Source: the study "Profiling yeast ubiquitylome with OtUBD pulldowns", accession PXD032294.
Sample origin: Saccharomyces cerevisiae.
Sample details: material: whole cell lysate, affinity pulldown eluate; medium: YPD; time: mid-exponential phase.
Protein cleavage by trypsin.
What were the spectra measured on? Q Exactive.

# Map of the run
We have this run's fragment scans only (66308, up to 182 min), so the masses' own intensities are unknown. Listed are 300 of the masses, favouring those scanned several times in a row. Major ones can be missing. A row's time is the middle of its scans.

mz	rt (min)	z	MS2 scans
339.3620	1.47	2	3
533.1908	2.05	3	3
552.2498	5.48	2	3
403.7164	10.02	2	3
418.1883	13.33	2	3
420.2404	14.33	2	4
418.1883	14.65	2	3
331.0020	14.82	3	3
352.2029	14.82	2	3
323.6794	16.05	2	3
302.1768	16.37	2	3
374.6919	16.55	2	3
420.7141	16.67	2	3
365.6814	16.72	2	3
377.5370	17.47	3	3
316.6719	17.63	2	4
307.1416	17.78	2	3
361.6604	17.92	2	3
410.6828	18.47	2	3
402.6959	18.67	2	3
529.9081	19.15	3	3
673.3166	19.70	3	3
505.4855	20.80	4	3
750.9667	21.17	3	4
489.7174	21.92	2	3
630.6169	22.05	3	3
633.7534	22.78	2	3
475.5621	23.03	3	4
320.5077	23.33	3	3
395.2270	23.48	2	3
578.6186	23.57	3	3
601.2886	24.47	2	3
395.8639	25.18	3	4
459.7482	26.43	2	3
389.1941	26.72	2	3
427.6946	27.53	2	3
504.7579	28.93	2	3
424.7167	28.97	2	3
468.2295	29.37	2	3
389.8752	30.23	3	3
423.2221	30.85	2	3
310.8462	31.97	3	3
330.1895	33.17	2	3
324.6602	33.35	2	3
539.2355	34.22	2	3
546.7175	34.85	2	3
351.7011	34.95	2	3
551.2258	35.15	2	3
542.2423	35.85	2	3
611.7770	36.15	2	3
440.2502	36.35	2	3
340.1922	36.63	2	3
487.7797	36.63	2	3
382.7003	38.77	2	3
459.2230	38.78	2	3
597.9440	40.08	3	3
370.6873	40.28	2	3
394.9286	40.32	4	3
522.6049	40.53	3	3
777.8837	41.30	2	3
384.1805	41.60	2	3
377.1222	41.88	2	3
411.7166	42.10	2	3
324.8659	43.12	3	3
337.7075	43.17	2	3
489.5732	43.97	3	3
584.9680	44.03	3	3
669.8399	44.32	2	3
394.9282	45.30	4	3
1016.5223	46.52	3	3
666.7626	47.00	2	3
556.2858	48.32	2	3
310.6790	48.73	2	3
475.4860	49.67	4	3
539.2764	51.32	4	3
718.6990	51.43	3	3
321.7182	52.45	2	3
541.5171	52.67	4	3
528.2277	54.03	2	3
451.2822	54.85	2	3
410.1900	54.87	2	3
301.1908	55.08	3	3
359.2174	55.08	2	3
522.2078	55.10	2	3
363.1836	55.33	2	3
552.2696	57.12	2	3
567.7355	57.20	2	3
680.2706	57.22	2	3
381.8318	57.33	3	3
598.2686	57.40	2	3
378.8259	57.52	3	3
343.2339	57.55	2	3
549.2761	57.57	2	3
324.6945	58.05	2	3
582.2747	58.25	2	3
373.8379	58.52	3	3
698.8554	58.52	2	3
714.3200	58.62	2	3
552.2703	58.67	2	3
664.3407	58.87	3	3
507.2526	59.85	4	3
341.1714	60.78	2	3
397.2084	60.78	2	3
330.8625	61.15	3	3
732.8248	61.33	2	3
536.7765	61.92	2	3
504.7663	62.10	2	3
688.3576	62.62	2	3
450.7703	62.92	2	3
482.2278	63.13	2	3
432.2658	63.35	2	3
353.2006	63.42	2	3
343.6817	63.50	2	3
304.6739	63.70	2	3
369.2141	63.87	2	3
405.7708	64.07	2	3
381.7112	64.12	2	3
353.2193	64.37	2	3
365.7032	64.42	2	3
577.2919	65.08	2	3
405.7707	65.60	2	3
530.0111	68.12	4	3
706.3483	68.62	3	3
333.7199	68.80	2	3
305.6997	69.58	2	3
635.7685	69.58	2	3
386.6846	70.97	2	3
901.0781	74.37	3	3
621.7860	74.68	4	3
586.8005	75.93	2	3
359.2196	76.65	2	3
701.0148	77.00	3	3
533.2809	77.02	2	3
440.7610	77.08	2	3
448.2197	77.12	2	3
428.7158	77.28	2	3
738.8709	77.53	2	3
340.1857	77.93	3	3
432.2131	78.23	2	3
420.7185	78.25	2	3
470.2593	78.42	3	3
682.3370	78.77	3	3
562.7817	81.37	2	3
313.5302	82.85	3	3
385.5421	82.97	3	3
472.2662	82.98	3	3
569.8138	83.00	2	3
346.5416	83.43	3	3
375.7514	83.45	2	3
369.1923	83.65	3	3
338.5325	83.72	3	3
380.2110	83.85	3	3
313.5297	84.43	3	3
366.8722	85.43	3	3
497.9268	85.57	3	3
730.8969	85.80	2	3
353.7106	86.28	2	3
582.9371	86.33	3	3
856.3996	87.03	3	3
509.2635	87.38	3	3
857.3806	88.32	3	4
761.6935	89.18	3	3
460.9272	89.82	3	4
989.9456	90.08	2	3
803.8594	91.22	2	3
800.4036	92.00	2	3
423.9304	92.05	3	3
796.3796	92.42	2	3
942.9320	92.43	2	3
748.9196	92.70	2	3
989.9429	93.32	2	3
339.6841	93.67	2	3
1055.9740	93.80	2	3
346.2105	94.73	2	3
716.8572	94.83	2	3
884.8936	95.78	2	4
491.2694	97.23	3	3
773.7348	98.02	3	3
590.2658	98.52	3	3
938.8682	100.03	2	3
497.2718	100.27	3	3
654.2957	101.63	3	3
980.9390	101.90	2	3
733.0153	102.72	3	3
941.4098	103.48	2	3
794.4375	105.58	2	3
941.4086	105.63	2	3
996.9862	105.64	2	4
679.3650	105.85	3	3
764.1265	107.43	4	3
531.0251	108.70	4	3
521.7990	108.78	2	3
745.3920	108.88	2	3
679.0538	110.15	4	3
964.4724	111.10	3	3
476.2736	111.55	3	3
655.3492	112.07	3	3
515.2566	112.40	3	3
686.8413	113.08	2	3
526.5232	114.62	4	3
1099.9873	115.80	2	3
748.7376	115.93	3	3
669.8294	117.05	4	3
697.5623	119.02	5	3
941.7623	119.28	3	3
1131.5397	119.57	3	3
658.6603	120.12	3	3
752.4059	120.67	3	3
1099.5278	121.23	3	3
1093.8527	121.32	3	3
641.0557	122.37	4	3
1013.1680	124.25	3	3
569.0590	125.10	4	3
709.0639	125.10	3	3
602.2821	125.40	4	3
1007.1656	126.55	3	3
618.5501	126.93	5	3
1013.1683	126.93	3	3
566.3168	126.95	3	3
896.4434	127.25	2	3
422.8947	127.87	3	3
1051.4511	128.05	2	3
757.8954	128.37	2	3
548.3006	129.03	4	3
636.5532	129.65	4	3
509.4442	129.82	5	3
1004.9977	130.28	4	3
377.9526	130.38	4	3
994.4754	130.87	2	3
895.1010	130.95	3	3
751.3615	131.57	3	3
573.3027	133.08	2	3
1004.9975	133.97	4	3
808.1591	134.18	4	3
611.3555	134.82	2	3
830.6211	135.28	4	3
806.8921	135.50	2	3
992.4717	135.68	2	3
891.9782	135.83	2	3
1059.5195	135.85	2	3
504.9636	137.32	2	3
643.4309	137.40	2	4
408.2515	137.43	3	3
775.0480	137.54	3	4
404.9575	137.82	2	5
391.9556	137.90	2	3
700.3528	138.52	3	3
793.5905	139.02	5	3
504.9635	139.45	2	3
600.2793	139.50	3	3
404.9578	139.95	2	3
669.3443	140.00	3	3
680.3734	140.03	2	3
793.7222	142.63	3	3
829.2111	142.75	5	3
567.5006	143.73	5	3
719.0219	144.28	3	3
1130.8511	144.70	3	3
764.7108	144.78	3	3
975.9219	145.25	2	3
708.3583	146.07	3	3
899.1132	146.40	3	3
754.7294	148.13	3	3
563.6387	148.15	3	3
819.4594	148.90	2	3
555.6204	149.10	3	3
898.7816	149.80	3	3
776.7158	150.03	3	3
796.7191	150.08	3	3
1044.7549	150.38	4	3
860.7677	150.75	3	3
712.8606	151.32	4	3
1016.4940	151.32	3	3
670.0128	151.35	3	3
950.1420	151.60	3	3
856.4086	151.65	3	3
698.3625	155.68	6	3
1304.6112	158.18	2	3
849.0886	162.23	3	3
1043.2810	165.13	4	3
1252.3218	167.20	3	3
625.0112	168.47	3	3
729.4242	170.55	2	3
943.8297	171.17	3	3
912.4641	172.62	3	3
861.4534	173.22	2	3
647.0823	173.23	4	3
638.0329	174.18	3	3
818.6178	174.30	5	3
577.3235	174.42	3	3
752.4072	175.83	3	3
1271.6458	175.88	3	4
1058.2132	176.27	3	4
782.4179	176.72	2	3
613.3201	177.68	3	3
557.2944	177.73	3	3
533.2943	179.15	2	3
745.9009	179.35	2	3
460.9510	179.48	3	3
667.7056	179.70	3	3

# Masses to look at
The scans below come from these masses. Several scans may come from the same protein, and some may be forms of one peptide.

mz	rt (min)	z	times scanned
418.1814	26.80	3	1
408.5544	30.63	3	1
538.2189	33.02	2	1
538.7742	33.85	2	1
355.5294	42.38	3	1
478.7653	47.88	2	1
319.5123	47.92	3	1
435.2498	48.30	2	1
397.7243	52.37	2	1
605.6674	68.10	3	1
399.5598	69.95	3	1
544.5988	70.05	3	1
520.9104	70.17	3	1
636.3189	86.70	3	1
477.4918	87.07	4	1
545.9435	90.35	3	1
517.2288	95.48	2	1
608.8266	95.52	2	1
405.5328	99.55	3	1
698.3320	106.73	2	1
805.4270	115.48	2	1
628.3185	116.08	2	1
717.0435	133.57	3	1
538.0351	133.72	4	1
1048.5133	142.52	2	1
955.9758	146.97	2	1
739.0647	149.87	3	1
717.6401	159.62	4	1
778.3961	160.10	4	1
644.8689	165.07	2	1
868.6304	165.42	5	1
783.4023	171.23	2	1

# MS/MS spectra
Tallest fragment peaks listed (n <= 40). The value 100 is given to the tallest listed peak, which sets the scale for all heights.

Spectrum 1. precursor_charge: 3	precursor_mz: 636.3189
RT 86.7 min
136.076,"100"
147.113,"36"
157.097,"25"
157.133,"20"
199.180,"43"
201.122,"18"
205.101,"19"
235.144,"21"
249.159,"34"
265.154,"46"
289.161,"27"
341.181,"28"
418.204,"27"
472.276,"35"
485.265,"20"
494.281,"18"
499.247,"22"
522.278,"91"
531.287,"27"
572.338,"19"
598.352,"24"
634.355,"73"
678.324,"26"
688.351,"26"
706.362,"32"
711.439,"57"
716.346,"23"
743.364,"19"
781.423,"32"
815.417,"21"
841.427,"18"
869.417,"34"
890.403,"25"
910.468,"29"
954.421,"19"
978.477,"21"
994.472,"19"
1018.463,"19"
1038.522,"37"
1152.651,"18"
Match: DRHLPSYQEFPDKFK (firm, 99%)
From: Uncharacterized protein YMR315W (YMR315W, Q04869)
Assignments:
ion	m/z
y1	147.113
y5	634.355
y6	781.423
y7	910.468
y8	1038.522
b3²⁺	205.101
b4	522.278
b6	706.362
b8²⁺	499.247
b6-H2O	688.351
a4	494.281
int(PDK)	341.181
imm Y	136.076

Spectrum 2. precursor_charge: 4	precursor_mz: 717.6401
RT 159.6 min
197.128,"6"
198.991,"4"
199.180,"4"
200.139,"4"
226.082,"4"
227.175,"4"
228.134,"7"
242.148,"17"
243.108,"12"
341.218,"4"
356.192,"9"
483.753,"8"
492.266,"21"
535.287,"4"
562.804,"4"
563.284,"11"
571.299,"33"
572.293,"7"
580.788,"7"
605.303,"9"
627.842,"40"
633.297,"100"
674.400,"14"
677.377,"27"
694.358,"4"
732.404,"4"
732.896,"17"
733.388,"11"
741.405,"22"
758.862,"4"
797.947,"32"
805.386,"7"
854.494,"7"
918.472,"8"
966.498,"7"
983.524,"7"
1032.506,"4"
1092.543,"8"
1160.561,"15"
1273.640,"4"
Match: GKDYVNQLNQILQVLGTPPDETLRR (firm, 99%)
From: Mitogen-activated protein kinase SLT2/MPK1 (SLT2, Q00772)
Assignments:
ion	m/z
y5	674.400
y8	983.524
y8²⁺	492.266
y10²⁺	571.299
y11²⁺	627.842
y12²⁺	677.377
y13²⁺	741.405
y14²⁺	797.947
y15²⁺	854.494
b5	563.284
b7	805.386
b8	918.472
b9	1032.506
b10	1160.561
b10²⁺	580.788
b11	1273.640
y8-NH3	966.498
y8-NH3²⁺	483.753
y13-H2O²⁺	732.404
y13-NH3²⁺	732.896
a5	535.287
int(IL-CO)	199.180
int(LN-CO)	200.139
int(IL)	227.175
int(LN)	228.134
int(QL)	242.148
int(NQ)	243.108
int(LQV)	341.218
int(NQL)	356.192

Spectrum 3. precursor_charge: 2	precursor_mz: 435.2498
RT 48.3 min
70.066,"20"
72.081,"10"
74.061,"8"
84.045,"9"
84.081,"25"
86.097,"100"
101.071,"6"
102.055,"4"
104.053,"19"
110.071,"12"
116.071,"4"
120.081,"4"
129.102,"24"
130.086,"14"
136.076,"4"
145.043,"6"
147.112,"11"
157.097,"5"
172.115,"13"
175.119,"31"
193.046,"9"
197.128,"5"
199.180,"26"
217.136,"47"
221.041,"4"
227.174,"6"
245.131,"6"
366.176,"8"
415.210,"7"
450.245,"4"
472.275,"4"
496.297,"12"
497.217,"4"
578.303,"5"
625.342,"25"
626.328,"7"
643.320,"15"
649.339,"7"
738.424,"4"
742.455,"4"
Match: LIVEHMK (good, 85%) / something else (speculative, 15%)
From: U3 small nucleolar RNA-associated protein 10 (UTP10, P42945)
Assignments:
ion	m/z
y1	147.112
y3	415.210
y5	643.320
b2	227.174
y1-H2O	129.102
y1-NH3	130.086
a2	199.180
int(VEH)	366.176
int(VEHM)	497.217
imm V	72.081
imm E-H2O	84.045
imm K-NH3	84.081
imm L/I	86.097
imm E	102.055
imm M	104.053
imm H	110.071

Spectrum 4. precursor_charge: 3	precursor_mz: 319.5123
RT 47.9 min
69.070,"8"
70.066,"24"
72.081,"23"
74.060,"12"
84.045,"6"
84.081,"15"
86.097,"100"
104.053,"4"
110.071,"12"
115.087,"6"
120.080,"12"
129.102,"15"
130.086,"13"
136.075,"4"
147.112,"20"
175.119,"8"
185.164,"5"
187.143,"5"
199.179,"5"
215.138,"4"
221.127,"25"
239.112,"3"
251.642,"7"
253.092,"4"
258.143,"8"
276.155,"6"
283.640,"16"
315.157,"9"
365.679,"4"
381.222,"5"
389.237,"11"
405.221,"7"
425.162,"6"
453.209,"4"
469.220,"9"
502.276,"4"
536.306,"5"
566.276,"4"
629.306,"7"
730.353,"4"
Match: ILTHDVMK (good, 90%)
From: Calcium-transporting ATPase 1 (PMR1, P13586)
Assignments:
ion	m/z
y1	147.112
y1²⁺	74.060
y5	629.306
y5²⁺	315.157
y6	730.353
y6²⁺	365.679
y1-H2O	129.102
y1-NH3	130.086
a2	199.179
int(LT-CO)	187.143
int(LT)	215.138
int(TH)	239.112
int(HD)	253.092
int(THDV)	453.209
imm V	72.081
imm K-NH3	84.081
imm L/I	86.097
imm M	104.053
imm H	110.071

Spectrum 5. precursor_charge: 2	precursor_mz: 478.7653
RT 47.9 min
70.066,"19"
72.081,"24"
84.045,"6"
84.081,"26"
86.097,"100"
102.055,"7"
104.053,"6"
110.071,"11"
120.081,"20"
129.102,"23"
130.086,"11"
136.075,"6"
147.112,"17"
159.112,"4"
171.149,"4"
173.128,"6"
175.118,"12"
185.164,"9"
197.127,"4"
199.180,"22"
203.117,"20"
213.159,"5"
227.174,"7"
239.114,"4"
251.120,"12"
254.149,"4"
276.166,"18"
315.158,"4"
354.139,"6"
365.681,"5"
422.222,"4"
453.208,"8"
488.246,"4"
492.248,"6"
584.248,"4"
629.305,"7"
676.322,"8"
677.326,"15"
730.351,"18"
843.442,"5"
Same neutral mass as scan 4, in a different charge state and at about the same time. Recurring here: scan 4's y1, y5, y5²⁺, y6 and y6²⁺.
Match: ILTHDVMK (firm, 99%)
From: Calcium-transporting ATPase 1 (PMR1, P13586)
Assignments:
ion	m/z
y1	147.112
y4	492.248
y5	629.305
y5²⁺	315.158
y6	730.351
y6²⁺	365.681
y7	843.442
y7²⁺	422.222
b2	227.174
y1-H2O	129.102
y1-NH3	130.086
a2	199.180
int(TH)	239.114
int(THD)	354.139
int(THDV)	453.208
imm V	72.081
imm K-NH3	84.081
imm L/I	86.097
imm M	104.053
imm H	110.071

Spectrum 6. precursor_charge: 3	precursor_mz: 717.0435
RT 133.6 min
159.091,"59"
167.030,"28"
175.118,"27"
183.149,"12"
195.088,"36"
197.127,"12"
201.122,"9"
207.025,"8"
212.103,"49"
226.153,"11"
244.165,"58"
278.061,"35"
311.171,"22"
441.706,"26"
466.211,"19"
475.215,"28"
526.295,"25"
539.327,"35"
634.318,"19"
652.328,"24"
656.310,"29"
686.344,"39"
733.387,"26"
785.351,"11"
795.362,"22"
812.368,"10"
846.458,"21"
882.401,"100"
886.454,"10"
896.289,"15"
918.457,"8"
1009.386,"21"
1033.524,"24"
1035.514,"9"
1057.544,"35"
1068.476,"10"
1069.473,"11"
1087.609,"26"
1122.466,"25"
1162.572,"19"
Match: HGPSFAQSHILQIVGFGEPK (good, 90%)
From: EST/SMG-like protein 2 (ESL2, P36168)
Assignments:
ion	m/z
y2	244.165
y6	634.318
y7	733.387
y8	846.458
y10	1087.609
b2	195.088
b8	812.368
b9²⁺	475.215
b12²⁺	652.328
y2-H2O	226.153
b9-H2O²⁺	466.211

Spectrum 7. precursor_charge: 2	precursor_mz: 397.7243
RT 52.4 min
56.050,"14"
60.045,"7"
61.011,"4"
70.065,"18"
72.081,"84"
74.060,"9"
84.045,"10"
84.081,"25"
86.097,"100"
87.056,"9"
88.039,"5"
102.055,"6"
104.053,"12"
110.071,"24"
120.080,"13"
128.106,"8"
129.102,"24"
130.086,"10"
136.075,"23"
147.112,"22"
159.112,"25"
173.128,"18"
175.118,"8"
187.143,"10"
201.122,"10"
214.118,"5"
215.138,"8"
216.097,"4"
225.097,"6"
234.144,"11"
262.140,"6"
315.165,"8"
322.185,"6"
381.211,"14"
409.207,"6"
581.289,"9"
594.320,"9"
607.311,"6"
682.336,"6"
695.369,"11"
Match: VTNVFSK (firm, 99%)
From: Mitogen-activated protein kinase SLT2/MPK1 (SLT2, Q00772)
Assignments:
ion	m/z
y1	147.112
y2	234.144
y3	381.211
y5	594.320
y6	695.369
b2	201.122
b3	315.165
y1-H2O	129.102
y1-NH3	130.086
a2	173.128
imm S	60.045
imm V	72.081
imm T	74.060
imm K-NH3	84.081
imm N	87.056
imm F	120.080

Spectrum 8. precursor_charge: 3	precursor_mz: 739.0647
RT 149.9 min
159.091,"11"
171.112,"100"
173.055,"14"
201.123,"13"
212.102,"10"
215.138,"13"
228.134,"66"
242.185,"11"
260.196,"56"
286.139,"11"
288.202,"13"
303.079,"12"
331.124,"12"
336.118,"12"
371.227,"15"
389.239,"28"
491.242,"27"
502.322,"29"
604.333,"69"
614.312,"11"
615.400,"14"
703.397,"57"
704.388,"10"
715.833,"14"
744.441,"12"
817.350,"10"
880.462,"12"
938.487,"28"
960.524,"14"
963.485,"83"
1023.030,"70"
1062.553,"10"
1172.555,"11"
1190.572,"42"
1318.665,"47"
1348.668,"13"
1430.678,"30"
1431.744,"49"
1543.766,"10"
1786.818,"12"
Match: AVGLDSQLLKDDSEEILEIK (firm, 99%)
From: E3 ubiquitin-protein ligase linker protein MMS1 (MMS1, Q06211)
Assignments:
ion	m/z
y2	260.196
y3	389.239
y4	502.322
y5	615.400
y6	744.441
y8	960.524
y10	1190.572
y11	1318.665
y12	1431.744
y15²⁺	880.462
y18²⁺	1023.030
b2	171.112
b3	228.134
y2-H2O	242.185
y3-H2O	371.227
y10-H2O	1172.555
int(GLD)	286.139
int(DSQ)	331.124

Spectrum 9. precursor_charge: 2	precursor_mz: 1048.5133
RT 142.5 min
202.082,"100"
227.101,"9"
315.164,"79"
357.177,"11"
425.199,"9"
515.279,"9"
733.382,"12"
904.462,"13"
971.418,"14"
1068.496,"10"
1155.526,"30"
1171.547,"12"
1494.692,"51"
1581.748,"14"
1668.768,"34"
Match: SNILSSPEISTWNEIYDK (good, 90%)
From: Deadenylation-dependent mRNA-decapping factor PAT1 (PAT1, P25644)
Assignments:
ion	m/z
y3	425.199
y8	1068.496
y9	1155.526
y12	1494.692
y13	1581.748
y14	1668.768
b2	202.082
b3	315.164
b5	515.279
int(PE)	227.101
int(NEI)	357.177

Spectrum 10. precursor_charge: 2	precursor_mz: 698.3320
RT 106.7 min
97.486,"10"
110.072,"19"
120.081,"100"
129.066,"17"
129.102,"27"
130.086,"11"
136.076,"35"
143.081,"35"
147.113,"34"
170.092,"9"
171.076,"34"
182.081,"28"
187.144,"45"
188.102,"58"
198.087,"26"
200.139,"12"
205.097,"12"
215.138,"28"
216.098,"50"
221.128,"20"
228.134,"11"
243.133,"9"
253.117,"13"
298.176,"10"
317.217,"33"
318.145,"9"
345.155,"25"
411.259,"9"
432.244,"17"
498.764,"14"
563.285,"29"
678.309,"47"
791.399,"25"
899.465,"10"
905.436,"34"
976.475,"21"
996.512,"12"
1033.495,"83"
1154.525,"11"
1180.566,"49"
Match: NTFGANIDMDGIK (firm, 99%)
From: Uncharacterized protein RSN1 (RSN1, Q03516)
Assignments:
ion	m/z
y1	147.113
y3	317.217
y4	432.244
y5	563.285
y6	678.309
y7	791.399
y8	905.436
y9	976.475
y10	1033.495
y11	1180.566
b2	216.098
y1-H2O	129.102
y1-NH3	130.086
b2-H2O	198.087
b3-H2O	345.155
a2	188.102
int(GA)	129.066
int(NI-CO)	200.139
int(FG)	205.097
int(NI)	228.134
imm F	120.081

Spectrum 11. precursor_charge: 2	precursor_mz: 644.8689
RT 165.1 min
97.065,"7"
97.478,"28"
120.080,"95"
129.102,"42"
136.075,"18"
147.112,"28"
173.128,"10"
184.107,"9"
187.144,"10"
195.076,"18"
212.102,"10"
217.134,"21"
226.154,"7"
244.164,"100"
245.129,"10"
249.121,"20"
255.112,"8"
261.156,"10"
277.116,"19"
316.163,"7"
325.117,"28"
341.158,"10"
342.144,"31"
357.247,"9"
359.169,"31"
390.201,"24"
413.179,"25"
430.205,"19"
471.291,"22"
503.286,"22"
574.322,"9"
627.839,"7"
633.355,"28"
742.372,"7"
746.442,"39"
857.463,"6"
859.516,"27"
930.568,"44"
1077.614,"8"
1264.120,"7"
Match: NPFAILFELPK (firm, 99%)
From: EST/SMG-like protein 2 (ESL2, P36168)
Assignments:
ion	m/z
y1	147.112
y2	244.164
y3	357.247
y5	633.355
y6	746.442
y7	859.516
y8	930.568
b2	212.102
b3	359.169
b4	430.205
y1-H2O	129.102
y2-H2O	226.154
b2-NH3	195.076
b3-H2O	341.158
b3-NH3	342.144
b4-NH3	413.179
a2	184.107
int(PF-CO)	217.134
int(PF)	245.129
int(FE-CO)	249.121
int(LF)	261.156
int(FE)	277.116
int(PFA)	316.163
int(LFE)	390.201
int(ILFE)	503.286
imm F	120.080

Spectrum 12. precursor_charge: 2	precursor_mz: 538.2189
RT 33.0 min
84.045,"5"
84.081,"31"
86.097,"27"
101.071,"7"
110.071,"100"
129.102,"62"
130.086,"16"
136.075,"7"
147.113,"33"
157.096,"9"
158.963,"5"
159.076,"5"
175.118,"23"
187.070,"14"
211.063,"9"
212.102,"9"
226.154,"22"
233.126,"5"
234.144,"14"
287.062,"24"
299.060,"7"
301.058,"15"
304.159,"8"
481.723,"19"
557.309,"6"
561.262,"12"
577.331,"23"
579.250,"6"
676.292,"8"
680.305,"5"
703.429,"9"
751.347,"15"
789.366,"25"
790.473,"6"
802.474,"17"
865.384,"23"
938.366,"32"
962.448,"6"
Match: HC[Methylthio]IDQEER (firm, 99%)
From: E3 ubiquitin-protein ligase linker protein MMS1 (MMS1, Q06211)
Assignments:
ion	m/z
y1	175.118
y2	304.159
y4	561.262
y5	676.292
y6	789.366
y7	938.366
b2	287.062
imm E-H2O	84.045
imm L/I	86.097
imm Q	101.071
imm H	110.071

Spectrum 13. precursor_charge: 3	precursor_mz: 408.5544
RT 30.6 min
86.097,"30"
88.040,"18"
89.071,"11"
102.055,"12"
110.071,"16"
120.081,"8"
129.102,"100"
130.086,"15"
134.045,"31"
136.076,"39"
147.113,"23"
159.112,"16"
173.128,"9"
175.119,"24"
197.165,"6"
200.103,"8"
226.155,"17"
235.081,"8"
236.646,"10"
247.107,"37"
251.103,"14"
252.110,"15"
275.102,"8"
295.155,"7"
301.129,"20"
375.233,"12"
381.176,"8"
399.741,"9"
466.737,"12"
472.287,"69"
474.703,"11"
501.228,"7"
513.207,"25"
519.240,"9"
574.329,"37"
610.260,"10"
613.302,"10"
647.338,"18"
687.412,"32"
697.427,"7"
Match: NHSSTPKPSLR (firm, 99%)
From: E3 ubiquitin-protein ligase linker protein MMS1 (MMS1, Q06211)
Assignments:
ion	m/z
y1	175.119
y3	375.233
y4	472.287
y4²⁺	236.646
y6	697.427
y7²⁺	399.741
b2	252.110
b2-NH3	235.081
imm L/I	86.097
imm H	110.071

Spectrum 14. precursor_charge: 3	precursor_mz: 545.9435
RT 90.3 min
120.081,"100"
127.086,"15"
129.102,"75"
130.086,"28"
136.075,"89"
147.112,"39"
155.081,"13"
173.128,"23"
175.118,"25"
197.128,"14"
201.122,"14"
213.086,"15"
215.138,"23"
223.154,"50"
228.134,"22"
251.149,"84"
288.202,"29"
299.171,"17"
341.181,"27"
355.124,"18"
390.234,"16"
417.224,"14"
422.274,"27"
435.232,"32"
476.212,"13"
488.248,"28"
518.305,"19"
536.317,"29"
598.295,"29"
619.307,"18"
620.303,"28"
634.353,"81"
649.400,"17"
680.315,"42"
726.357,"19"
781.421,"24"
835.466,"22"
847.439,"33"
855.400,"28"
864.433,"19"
Relative to scan 1, the neutral mass is about 271.13 Da lighter. Shared peaks include scan 1's y1, y5 and y6. Moved by the same mass: that scan's b4 to 251.149 (b2 here), b6 to 435.232 (b4 here).
Match: HLPSYQEFPDKFK (firm, 99%)
From: Uncharacterized protein YMR315W (YMR315W, Q04869)
Assignments:
ion	m/z
y1	147.112
y3	422.274
y5	634.353
y6	781.421
b2	251.149
b4	435.232
b5	598.295
b6	726.357
b7	855.400
y1-H2O	129.102
y1-NH3	130.086
b4-H2O	417.224
a2	223.154
int(PD)	213.086
int(PDK)	341.181
int(PSYQ)	476.212
int(FPDK)	488.248
imm F	120.081
imm Y	136.075

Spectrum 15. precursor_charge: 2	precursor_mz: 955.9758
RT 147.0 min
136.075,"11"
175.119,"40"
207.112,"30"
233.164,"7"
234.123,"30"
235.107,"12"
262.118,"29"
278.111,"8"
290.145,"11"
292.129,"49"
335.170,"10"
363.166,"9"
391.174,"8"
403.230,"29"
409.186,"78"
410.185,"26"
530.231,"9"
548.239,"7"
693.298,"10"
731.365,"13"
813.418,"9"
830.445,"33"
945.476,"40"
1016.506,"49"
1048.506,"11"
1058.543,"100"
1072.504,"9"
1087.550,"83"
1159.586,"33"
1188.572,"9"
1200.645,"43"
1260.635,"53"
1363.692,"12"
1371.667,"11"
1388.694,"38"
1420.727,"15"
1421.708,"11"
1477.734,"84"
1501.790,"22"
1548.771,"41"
Match: SFGAAGGYIAADQWIIDR (firm, 99%)
From: Serine palmitoyltransferase 2 (LCB2, P40970)
Assignments:
ion	m/z
y1	175.119
y2	290.145
y3	403.230
y6	830.445
y7	945.476
y8	1016.506
y9	1087.550
y10	1200.645
y11	1363.692
y12	1420.727
y13	1477.734
y14	1548.771
b2	235.107
b3	292.129
b4	363.166
b7	548.239
y6-NH3	813.418
b7-H2O	530.231
b8-H2O	693.298
a2	207.112
a4	335.170
int(GGY)	278.111
imm Y	136.075
Likely also present: NFFLQTTPETLESNLR, charge 2, m/z 955.48; its peaks: b2 262.118, b3 409.186, y9 1058.543, y10 1159.586, y11 1260.635, y12 1388.694, y13 1501.790

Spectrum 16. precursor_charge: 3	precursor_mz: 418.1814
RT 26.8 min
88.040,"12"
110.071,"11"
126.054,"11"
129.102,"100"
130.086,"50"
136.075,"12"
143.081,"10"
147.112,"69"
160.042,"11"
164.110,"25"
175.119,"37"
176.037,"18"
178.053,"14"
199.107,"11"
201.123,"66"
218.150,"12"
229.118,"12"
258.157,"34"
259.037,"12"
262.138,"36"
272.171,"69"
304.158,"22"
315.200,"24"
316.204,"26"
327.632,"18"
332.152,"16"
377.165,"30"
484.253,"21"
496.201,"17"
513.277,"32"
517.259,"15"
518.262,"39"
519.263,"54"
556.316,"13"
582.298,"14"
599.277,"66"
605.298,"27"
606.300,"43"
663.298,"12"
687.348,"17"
Match: RTPEDC[Methylthio]KDDK (firm, 99%)
From: Serine palmitoyltransferase 2 (LCB2, P40970)
Assignments:
ion	m/z
y1	147.112
y2	262.138
y3	377.165
y5²⁺	327.632
b2	258.157
b4	484.253
b5	599.277
b8²⁺	496.201
y1-H2O	129.102
y1-NH3	130.086
imm D	88.040

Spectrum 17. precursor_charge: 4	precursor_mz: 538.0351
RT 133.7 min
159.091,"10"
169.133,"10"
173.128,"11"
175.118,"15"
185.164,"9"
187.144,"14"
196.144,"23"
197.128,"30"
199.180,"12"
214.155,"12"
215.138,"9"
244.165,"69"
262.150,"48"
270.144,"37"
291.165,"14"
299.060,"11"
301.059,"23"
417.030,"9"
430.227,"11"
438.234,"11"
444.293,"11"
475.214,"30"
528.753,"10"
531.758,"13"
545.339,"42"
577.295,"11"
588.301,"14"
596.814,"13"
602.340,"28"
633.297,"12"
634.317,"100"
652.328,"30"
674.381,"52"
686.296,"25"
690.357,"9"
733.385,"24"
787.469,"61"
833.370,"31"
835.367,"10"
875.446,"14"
Same neutral mass as scan 6, in a different charge state and at about the same time. The peaks in common include scan 6's b9²⁺, b12²⁺, y2, y6 and y7.
Match: HGPSFAQSHILQIVGFGEPK (good, 90%)
From: EST/SMG-like protein 2 (ESL2, P36168)
Assignments:
ion	m/z
y2	244.165
y4	430.227
y5	577.295
y6	634.317
y7	733.385
b9²⁺	475.214
b10²⁺	531.758
b11²⁺	588.301
b12²⁺	652.328

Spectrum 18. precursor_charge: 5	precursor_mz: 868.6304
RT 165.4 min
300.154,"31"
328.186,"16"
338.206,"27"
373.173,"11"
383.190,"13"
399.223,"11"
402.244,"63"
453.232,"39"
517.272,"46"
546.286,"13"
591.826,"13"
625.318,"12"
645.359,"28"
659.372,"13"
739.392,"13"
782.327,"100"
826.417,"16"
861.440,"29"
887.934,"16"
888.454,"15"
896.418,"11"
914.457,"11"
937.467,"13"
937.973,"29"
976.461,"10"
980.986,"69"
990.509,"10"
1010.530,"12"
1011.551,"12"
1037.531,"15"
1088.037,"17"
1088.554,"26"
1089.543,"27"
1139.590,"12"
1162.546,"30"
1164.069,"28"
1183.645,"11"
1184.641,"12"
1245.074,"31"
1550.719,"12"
Match: EILDATAEALSKPSPSLEYC[Methylthio]TLSVDEALEKLDTDKN[Deamidated]GGLR (good, 90%)
From: Calcium-transporting ATPase 1 (PMR1, P13586)
Assignments:
ion	m/z
y4	402.244
y5	517.272
y6	645.359
y8	861.440
y9	976.461
y10	1089.543
y16²⁺	887.934
y17²⁺	937.467
y17³⁺	625.318
y18²⁺	980.986
y19²⁺	1037.531
y20²⁺	1088.037
y21²⁺	1162.546
b9	914.457
b3-H2O	338.206
b4-H2O	453.232
b9-H2O	896.418
int(LDA)	300.154
y17²⁺ iso1	937.973

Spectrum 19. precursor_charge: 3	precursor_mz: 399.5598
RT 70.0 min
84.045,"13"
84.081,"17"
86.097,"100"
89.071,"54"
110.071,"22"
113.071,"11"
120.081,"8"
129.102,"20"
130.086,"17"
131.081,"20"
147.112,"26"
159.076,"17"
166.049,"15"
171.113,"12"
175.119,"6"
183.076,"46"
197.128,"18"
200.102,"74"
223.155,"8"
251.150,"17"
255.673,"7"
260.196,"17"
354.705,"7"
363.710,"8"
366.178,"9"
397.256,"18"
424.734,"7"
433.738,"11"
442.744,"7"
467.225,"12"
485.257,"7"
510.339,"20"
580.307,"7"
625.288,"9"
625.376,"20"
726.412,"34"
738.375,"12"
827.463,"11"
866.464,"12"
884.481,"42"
Match: AQIGTTDLHIK (firm, 99%)
From: Serine palmitoyltransferase 2 (LCB2, P40970)
Assignments:
ion	m/z
y1	147.112
y2	260.196
y3	397.256
y4	510.339
y4²⁺	255.673
y6	726.412
y6²⁺	363.710
y7	827.463
y8	884.481
y8²⁺	442.744
b2	200.102
y1-H2O	129.102
y1-NH3	130.086
y6-H2O²⁺	354.705
y8-H2O	866.464
y8-H2O²⁺	433.738
b2-NH3	183.076
int(GT-CO)	131.081
int(GT)	159.076
int(IG)	171.113
int(LH-CO)	223.155
int(LH)	251.150
int(DLH)	366.178
int(TDLH)	467.225
imm Q-NH3	84.045
imm K-NH3	84.081
imm L/I	86.097
imm H	110.071

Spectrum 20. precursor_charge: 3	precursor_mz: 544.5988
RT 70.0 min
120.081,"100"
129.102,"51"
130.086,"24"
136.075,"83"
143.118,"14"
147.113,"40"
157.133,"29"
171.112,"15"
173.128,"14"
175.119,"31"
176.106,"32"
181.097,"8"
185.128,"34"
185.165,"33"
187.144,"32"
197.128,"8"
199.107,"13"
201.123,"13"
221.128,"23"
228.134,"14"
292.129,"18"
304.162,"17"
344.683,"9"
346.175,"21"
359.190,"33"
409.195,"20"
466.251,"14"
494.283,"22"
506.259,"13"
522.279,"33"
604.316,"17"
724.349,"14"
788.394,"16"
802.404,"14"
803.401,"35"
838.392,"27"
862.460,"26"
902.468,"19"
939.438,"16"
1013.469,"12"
Compared with scan 1, this peptide measures about 275.16 Da lighter. Recurring here: scan 1's b4 and y1. Moved by the same mass: scan 1's y5 to 359.190 (y3 here), y6 to 506.259 (y4 here).
Match: DRHLPSYQEFPDK (firm, 99%)
From: Uncharacterized protein YMR315W (YMR315W, Q04869)
Assignments:
ion	m/z
y1	147.113
y3	359.190
y4	506.259
y8	1013.469
b3	409.195
b4	522.279
y1-H2O	129.102
y1-NH3	130.086
b6-H2O²⁺	344.683
a4	494.283
imm F	120.081
imm Y	136.075

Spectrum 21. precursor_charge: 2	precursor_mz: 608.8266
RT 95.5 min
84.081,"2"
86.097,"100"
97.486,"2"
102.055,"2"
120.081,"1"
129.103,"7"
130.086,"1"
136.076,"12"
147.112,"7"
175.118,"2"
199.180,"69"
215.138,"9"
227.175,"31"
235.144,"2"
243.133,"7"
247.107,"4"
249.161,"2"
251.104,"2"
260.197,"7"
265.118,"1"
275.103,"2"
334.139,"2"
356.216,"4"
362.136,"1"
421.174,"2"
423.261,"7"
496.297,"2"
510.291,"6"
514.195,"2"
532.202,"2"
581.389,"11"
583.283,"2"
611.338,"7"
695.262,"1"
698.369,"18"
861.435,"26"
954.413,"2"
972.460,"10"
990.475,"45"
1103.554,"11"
Match: ILEYSTSYLK (firm, 99%)
From: Calcium-transporting ATPase 1 (PMR1, P13586)
Assignments:
ion	m/z
y1	147.112
y2	260.197
y3	423.261
y4	510.291
y5	611.338
y6	698.369
y7	861.435
y8	990.475
y9	1103.554
b2	227.175
b3	356.216
y1-H2O	129.103
y1-NH3	130.086
y8-H2O	972.460
a2	199.180
int(LE-CO)	215.138
int(LE)	243.133
int(YS)	251.104
imm K-NH3	84.081
imm L/I	86.097
imm E	102.055
imm Y	136.076

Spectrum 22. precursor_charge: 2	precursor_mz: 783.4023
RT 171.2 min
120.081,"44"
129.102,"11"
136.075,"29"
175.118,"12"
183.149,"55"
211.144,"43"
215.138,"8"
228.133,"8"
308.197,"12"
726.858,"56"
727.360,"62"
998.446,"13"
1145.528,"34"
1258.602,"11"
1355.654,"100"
Match: LPPLFNC[Methylthio]LSNFVR (firm, 99%)
From: U3 small nucleolar RNA-associated protein 10 (UTP10, P42945)
Assignments:
ion	m/z
y1	175.118
y8	998.446
y10	1258.602
y11	1355.654
y12²⁺	726.858
b2	211.144
b3	308.197
b10	1145.528
a2	183.149
imm F	120.081
y12²⁺ iso1	727.360

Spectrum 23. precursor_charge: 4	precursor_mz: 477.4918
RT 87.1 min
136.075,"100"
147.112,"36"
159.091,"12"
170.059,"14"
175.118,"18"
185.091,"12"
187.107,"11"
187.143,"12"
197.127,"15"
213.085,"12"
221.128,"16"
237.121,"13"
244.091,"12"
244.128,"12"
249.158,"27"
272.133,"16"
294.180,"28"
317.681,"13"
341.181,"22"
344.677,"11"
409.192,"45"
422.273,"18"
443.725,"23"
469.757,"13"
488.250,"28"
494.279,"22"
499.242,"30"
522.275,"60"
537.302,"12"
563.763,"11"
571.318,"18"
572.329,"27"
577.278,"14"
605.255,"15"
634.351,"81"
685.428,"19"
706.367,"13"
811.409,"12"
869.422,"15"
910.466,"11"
Same neutral mass as scan 1, at another charge and at about the same time. Shared peaks include that scan's b4, b6, b8²⁺, y1, y5 and y7.
Match: DRHLPSYQEFPDKFK (firm, 99%)
From: Uncharacterized protein YMR315W (YMR315W, Q04869)
Assignments:
ion	m/z
y1	147.112
y2	294.180
y3	422.273
y4	537.302
y5	634.351
y5²⁺	317.681
y7	910.466
b2	272.133
b3	409.192
b4	522.275
b6	706.367
b7	869.422
b8²⁺	499.242
b9²⁺	563.763
b6-H2O²⁺	344.677
a4	494.279
int(PS)	185.091
int(PD)	213.085
int(DK)	244.128
int(PDK)	341.181
int(FPDK)	488.250
int(PSYQE)	605.255
imm Y	136.075

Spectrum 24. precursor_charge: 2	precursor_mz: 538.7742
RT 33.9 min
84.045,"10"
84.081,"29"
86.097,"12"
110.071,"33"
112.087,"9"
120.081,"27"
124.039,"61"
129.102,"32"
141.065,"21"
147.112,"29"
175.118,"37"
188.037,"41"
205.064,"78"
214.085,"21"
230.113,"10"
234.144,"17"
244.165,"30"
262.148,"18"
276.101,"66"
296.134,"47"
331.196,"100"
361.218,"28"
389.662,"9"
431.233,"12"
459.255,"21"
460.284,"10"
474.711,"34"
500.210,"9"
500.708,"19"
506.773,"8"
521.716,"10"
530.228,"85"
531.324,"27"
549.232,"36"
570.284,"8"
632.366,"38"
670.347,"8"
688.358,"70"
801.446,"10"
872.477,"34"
Match: GM[Oxidation]AITQGAPSK (firm, 99%)
From: Uncharacterized protein RSN1 (RSN1, Q03516)
Assignments:
ion	m/z
y1	147.112
y2	234.144
y3	331.196
y5	459.255
y7	688.358
y8	801.446
y9	872.477
b2	205.064
b3	276.101
y1-H2O	129.102
y6-NH3	570.284
y7-H2O	670.347
b2-CH4SO	141.065
precursor-CH4SO²⁺	506.773
imm Q-NH3	84.045
imm K-NH3	84.081
imm L/I	86.097

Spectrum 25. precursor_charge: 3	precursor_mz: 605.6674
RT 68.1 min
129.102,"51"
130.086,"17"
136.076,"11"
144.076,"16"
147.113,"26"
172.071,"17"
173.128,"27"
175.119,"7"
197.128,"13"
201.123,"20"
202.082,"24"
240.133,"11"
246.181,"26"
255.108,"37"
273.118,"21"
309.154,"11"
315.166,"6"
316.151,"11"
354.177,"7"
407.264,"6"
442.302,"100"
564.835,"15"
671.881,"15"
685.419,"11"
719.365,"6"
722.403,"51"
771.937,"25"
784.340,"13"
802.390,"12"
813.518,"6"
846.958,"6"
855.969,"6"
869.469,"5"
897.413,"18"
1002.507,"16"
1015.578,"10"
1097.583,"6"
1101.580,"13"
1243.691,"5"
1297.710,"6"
Match: NGTVTVDLSDKKDPVVK (firm, 99%)
From: Uncharacterized protein YMR315W (YMR315W, Q04869)
Assignments:
ion	m/z
y1	147.113
y2	246.181
y3²⁺	173.128
y4	442.302
y6	685.419
y7	813.518
y7²⁺	407.264
y9	1015.578
y10²⁺	564.835
y11	1243.691
y12²⁺	671.881
y13²⁺	722.403
y14²⁺	771.937
b2	172.071
b3	273.118
y1-H2O	129.102
y1-NH3	130.086
b3-H2O	255.108
b4-H2O	354.177
a2	144.076
int(PV)	197.128
int(TV)	201.123
int(TVD)	316.151

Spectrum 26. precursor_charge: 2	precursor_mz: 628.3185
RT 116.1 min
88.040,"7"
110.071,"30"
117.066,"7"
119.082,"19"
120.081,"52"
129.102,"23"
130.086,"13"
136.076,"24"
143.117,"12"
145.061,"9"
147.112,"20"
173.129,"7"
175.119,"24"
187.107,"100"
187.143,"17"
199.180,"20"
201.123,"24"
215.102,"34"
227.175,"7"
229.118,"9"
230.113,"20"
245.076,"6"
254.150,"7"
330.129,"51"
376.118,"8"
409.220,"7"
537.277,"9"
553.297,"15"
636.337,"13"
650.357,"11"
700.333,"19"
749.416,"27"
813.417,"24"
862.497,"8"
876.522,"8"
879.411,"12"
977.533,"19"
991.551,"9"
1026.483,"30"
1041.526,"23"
Match: DVDILM[Oxidation]GTFTK (firm, 99%)
From: Serine palmitoyltransferase 2 (LCB2, P40970)
Assignments:
ion	m/z
y1	147.112
y5	553.297
y6	700.333
y7	813.417
y9	1041.526
b2	215.102
b3	330.129
y1-H2O	129.102
y1-NH3	130.086
y6-CH4SO	636.337
y7-CH4SO	749.416
y8-CH4SO	862.497
y9-CH4SO	977.533
a1	88.040
a2	187.107
int(IL-CO)	199.180
int(DI-CO)	201.123
int(IL)	227.175
int(DI)	229.118
imm F	120.081

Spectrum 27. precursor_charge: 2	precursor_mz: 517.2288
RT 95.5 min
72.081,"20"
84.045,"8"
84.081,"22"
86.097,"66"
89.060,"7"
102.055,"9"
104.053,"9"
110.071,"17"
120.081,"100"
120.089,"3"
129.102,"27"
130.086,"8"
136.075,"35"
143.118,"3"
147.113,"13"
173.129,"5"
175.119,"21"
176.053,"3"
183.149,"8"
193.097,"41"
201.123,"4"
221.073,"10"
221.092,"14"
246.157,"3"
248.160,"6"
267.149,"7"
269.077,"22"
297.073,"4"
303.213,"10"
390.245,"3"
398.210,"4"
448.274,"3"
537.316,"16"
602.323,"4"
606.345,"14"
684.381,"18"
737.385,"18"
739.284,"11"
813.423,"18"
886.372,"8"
Match: FC[Methylthio]MSASLTK (firm, 99%)
From: Serine palmitoyltransferase 2 (LCB2, P40970)
Assignments:
ion	m/z
y1	147.113
y2	248.160
y4	448.274
y6	606.345
y7	737.385
b2	297.073
y1-H2O	129.102
y1-NH3	130.086
a2	269.077
int(SL-CO)	173.129
int(SL)	201.123
imm K-NH3	84.081
imm L/I	86.097
imm M	104.053
imm F	120.081

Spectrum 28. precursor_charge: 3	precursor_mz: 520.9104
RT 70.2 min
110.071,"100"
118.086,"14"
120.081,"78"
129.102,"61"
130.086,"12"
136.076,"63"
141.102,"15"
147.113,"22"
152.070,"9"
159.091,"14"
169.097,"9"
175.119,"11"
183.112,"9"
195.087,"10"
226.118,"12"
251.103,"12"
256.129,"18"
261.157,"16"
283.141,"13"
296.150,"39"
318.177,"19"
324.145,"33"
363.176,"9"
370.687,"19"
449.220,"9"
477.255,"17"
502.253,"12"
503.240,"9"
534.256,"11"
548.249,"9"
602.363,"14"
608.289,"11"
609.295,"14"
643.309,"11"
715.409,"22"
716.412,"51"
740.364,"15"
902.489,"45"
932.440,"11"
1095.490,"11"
Match: KKNEEDSTYFSNV (good, 90%)
From: Calcium-transporting ATPase 1 (PMR1, P13586)
Assignments:
ion	m/z
y1	118.086
b2²⁺	129.102
b8	932.440
b9	1095.490
b9²⁺	548.249
imm F	120.081
imm Y	136.076

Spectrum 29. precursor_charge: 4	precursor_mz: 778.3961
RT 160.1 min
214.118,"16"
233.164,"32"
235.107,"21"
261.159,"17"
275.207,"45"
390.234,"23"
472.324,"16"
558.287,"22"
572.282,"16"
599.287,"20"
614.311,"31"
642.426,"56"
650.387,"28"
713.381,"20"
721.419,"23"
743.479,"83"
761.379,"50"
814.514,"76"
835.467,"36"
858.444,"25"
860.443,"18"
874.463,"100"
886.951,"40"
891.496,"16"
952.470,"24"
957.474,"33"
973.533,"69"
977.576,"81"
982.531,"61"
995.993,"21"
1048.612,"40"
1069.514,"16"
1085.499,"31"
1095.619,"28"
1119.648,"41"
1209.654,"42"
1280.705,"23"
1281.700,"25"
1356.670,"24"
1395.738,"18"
Match: FIGKEDALVFSMGYGTNANLFNAFLDKK (firm, 99%)
From: Serine palmitoyltransferase 2 (LCB2, P40970)
Assignments:
ion	m/z
y2	275.207
y3	390.234
y5	650.387
y6	721.419
y7	835.467
y8	982.531
y9	1095.619
y10	1209.654
y11	1280.705
y15²⁺	858.444
y16²⁺	886.951
y17²⁺	952.470
y18²⁺	995.993
y19²⁺	1069.514
b2	261.159
b7	761.379
b8	874.463
b9	973.533
b5-NH3	558.287
a2	233.164
int(FS)	235.107
y11 iso1	1281.700

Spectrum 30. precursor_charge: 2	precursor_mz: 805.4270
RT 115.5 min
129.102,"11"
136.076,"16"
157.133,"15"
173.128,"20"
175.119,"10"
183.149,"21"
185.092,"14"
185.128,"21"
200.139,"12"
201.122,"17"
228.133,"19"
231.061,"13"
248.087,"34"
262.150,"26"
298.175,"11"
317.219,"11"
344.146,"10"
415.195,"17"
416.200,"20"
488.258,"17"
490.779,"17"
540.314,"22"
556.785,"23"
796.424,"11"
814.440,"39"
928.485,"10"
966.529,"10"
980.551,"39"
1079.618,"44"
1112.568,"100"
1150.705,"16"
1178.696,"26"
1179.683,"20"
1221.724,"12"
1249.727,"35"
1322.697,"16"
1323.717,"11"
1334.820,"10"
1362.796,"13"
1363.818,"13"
Match: SISPLPSNPINLDSR (firm, 99%)
From: E3 ubiquitin-protein ligase linker protein MMS1 (MMS1, Q06211)
Assignments:
ion	m/z
y1	175.119
y2	262.150
y7	814.440
y8	928.485
y10	1112.568
y10²⁺	556.785
y12	1322.697
b2	201.122
b8	796.424
a2	173.128
int(ISP)	298.175

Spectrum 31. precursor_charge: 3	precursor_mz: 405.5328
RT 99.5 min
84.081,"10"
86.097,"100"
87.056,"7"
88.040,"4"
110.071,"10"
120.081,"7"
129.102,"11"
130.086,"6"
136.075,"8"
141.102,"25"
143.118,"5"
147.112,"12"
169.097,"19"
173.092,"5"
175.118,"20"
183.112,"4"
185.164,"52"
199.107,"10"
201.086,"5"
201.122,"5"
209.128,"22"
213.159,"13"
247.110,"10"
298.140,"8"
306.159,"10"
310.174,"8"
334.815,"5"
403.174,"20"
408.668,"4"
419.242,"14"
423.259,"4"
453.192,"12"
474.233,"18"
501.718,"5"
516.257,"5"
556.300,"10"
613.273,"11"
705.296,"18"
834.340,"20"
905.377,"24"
Match: LVPAEC[Methylthio]HLMR (firm, 99%)
From: Calcium-transporting ATPase 1 (PMR1, P13586)
Assignments:
ion	m/z
y1	175.118
y2	306.159
y3	419.242
y4	556.300
y5	705.296
y6	834.340
y7	905.377
y7²⁺	453.192
y8²⁺	501.718
y8³⁺	334.815
b2	213.159
y6-H2O²⁺	408.668
a2	185.164
int(PA-CO)	141.102
int(PA)	169.097
int(AE-CO)	173.092
int(AE)	201.086
int(PAE)	298.140
imm L/I	86.097
imm H	110.071

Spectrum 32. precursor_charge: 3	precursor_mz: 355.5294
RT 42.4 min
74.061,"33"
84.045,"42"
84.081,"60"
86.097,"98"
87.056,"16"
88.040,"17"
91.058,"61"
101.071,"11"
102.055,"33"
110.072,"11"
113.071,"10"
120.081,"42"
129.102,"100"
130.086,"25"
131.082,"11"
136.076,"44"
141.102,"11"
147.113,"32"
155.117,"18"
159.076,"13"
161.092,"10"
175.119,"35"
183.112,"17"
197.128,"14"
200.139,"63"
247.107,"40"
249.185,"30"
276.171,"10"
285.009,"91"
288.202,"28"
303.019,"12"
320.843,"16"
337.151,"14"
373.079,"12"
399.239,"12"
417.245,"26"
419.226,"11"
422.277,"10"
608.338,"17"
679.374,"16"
Match: NIGTEQFKK (firm, 99%)
From: Peptidyl-prolyl cis-trans isomerase CPR6 (CPR6, P53691)
Assignments:
ion	m/z
y1	147.113
y1²⁺	74.061
y3	422.277
y5	679.374
y7²⁺	419.226
y1-H2O	129.102
y1-NH3	130.086
a1	87.056
a2	200.139
imm E-H2O	84.045
imm K-NH3	84.081
imm L/I	86.097
imm Q	101.071
imm E	102.055
imm F	120.081

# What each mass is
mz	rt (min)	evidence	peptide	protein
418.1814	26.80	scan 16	RTPEDC[Methylthio]KDDK	LCB2
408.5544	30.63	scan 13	NHSSTPKPSLR	MMS1
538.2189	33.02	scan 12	HC[Methylthio]IDQEER	MMS1
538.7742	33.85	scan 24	GM[Oxidation]AITQGAPSK	RSN1
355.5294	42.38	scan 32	NIGTEQFKK	CPR6
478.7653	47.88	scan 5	ILTHDVMK	PMR1
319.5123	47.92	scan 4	ILTHDVMK	PMR1
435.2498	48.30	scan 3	LIVEHMK	UTP10
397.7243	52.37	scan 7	VTNVFSK	SLT2
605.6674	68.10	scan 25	NGTVTVDLSDKKDPVVK	YMR315W
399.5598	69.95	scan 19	AQIGTTDLHIK	LCB2
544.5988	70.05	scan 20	DRHLPSYQEFPDK	YMR315W
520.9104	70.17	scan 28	KKNEEDSTYFSNV	PMR1
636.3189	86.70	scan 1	DRHLPSYQEFPDKFK	YMR315W
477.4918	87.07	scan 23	DRHLPSYQEFPDKFK	YMR315W
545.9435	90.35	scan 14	HLPSYQEFPDKFK	YMR315W
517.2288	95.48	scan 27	FC[Methylthio]MSASLTK	LCB2
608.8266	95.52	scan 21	ILEYSTSYLK	PMR1
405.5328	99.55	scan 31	LVPAEC[Methylthio]HLMR	PMR1
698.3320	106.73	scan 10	NTFGANIDMDGIK	RSN1
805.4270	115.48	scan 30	SISPLPSNPINLDSR	MMS1
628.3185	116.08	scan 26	DVDILM[Oxidation]GTFTK	LCB2
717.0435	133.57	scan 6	HGPSFAQSHILQIVGFGEPK	ESL2
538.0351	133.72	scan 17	HGPSFAQSHILQIVGFGEPK	ESL2
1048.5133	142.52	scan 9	SNILSSPEISTWNEIYDK	PAT1
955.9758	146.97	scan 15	SFGAAGGYIAADQWIIDR	LCB2
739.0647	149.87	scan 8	AVGLDSQLLKDDSEEILEIK	MMS1
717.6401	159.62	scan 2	GKDYVNQLNQILQVLGTPPDETLRR	SLT2
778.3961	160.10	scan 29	FIGKEDALVFSMGYGTNANLFNAFLDKK	LCB2
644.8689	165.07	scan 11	NPFAILFELPK	ESL2
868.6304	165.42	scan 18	EILDATAEALSKPSPSLEYC[Methylthio]TLSVDEALEKLDTDKN[Deamidated]GGLR	PMR1
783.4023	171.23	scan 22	LPPLFNC[Methylthio]LSNFVR	UTP10

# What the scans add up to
- Scans 1, 14, 20, 23 and 25: 4 peptides of Uncharacterized protein YMR315W (YMR315W, Q04869). These scans cover residues 17-31 and 255-271 of its 349 residues.
- Scans 2 and 7: 2 peptides of Mitogen-activated protein kinase SLT2/MPK1 (SLT2, Q00772). These scans cover residues 56-62 and 235-259 of its 484 residues.
- Scans 3 and 22: 2 peptides of U3 small nucleolar RNA-associated protein 10 (UTP10, P42945). These scans cover residues 157-169 and 1690-1696 of its 1769 residues.
- Scans 4, 5, 18, 21, 28 and 31: 5 peptides of Calcium-transporting ATPase 1 (PMR1, P13586). These scans cover residues 20-59, 148-157, 507-516, 806-813 and 938-950 of its 950 residues.
- Scans 6, 11 and 17: 2 peptides of EST/SMG-like protein 2 (ESL2, P36168). These scans cover residues 573-603 of its 1195 residues.
- Scans 8, 12, 13 and 30: 4 peptides of E3 ubiquitin-protein ligase linker protein MMS1 (MMS1, Q06211). These scans cover residues 469-483, 984-1003, 1091-1098 and 1280-1290 of its 1407 residues.
- Scans 10 and 24: 2 peptides of Uncharacterized protein RSN1 (RSN1, Q03516). These scans cover residues 461-471 and 729-741 of its 953 residues.
- Scans 15, 16, 19, 26, 27 and 29: 6 peptides of Serine palmitoyltransferase 2 (LCB2, P40970). These scans cover residues 195-205, 213-240, 356-384, 497-505 and 548-557 of its 561 residues.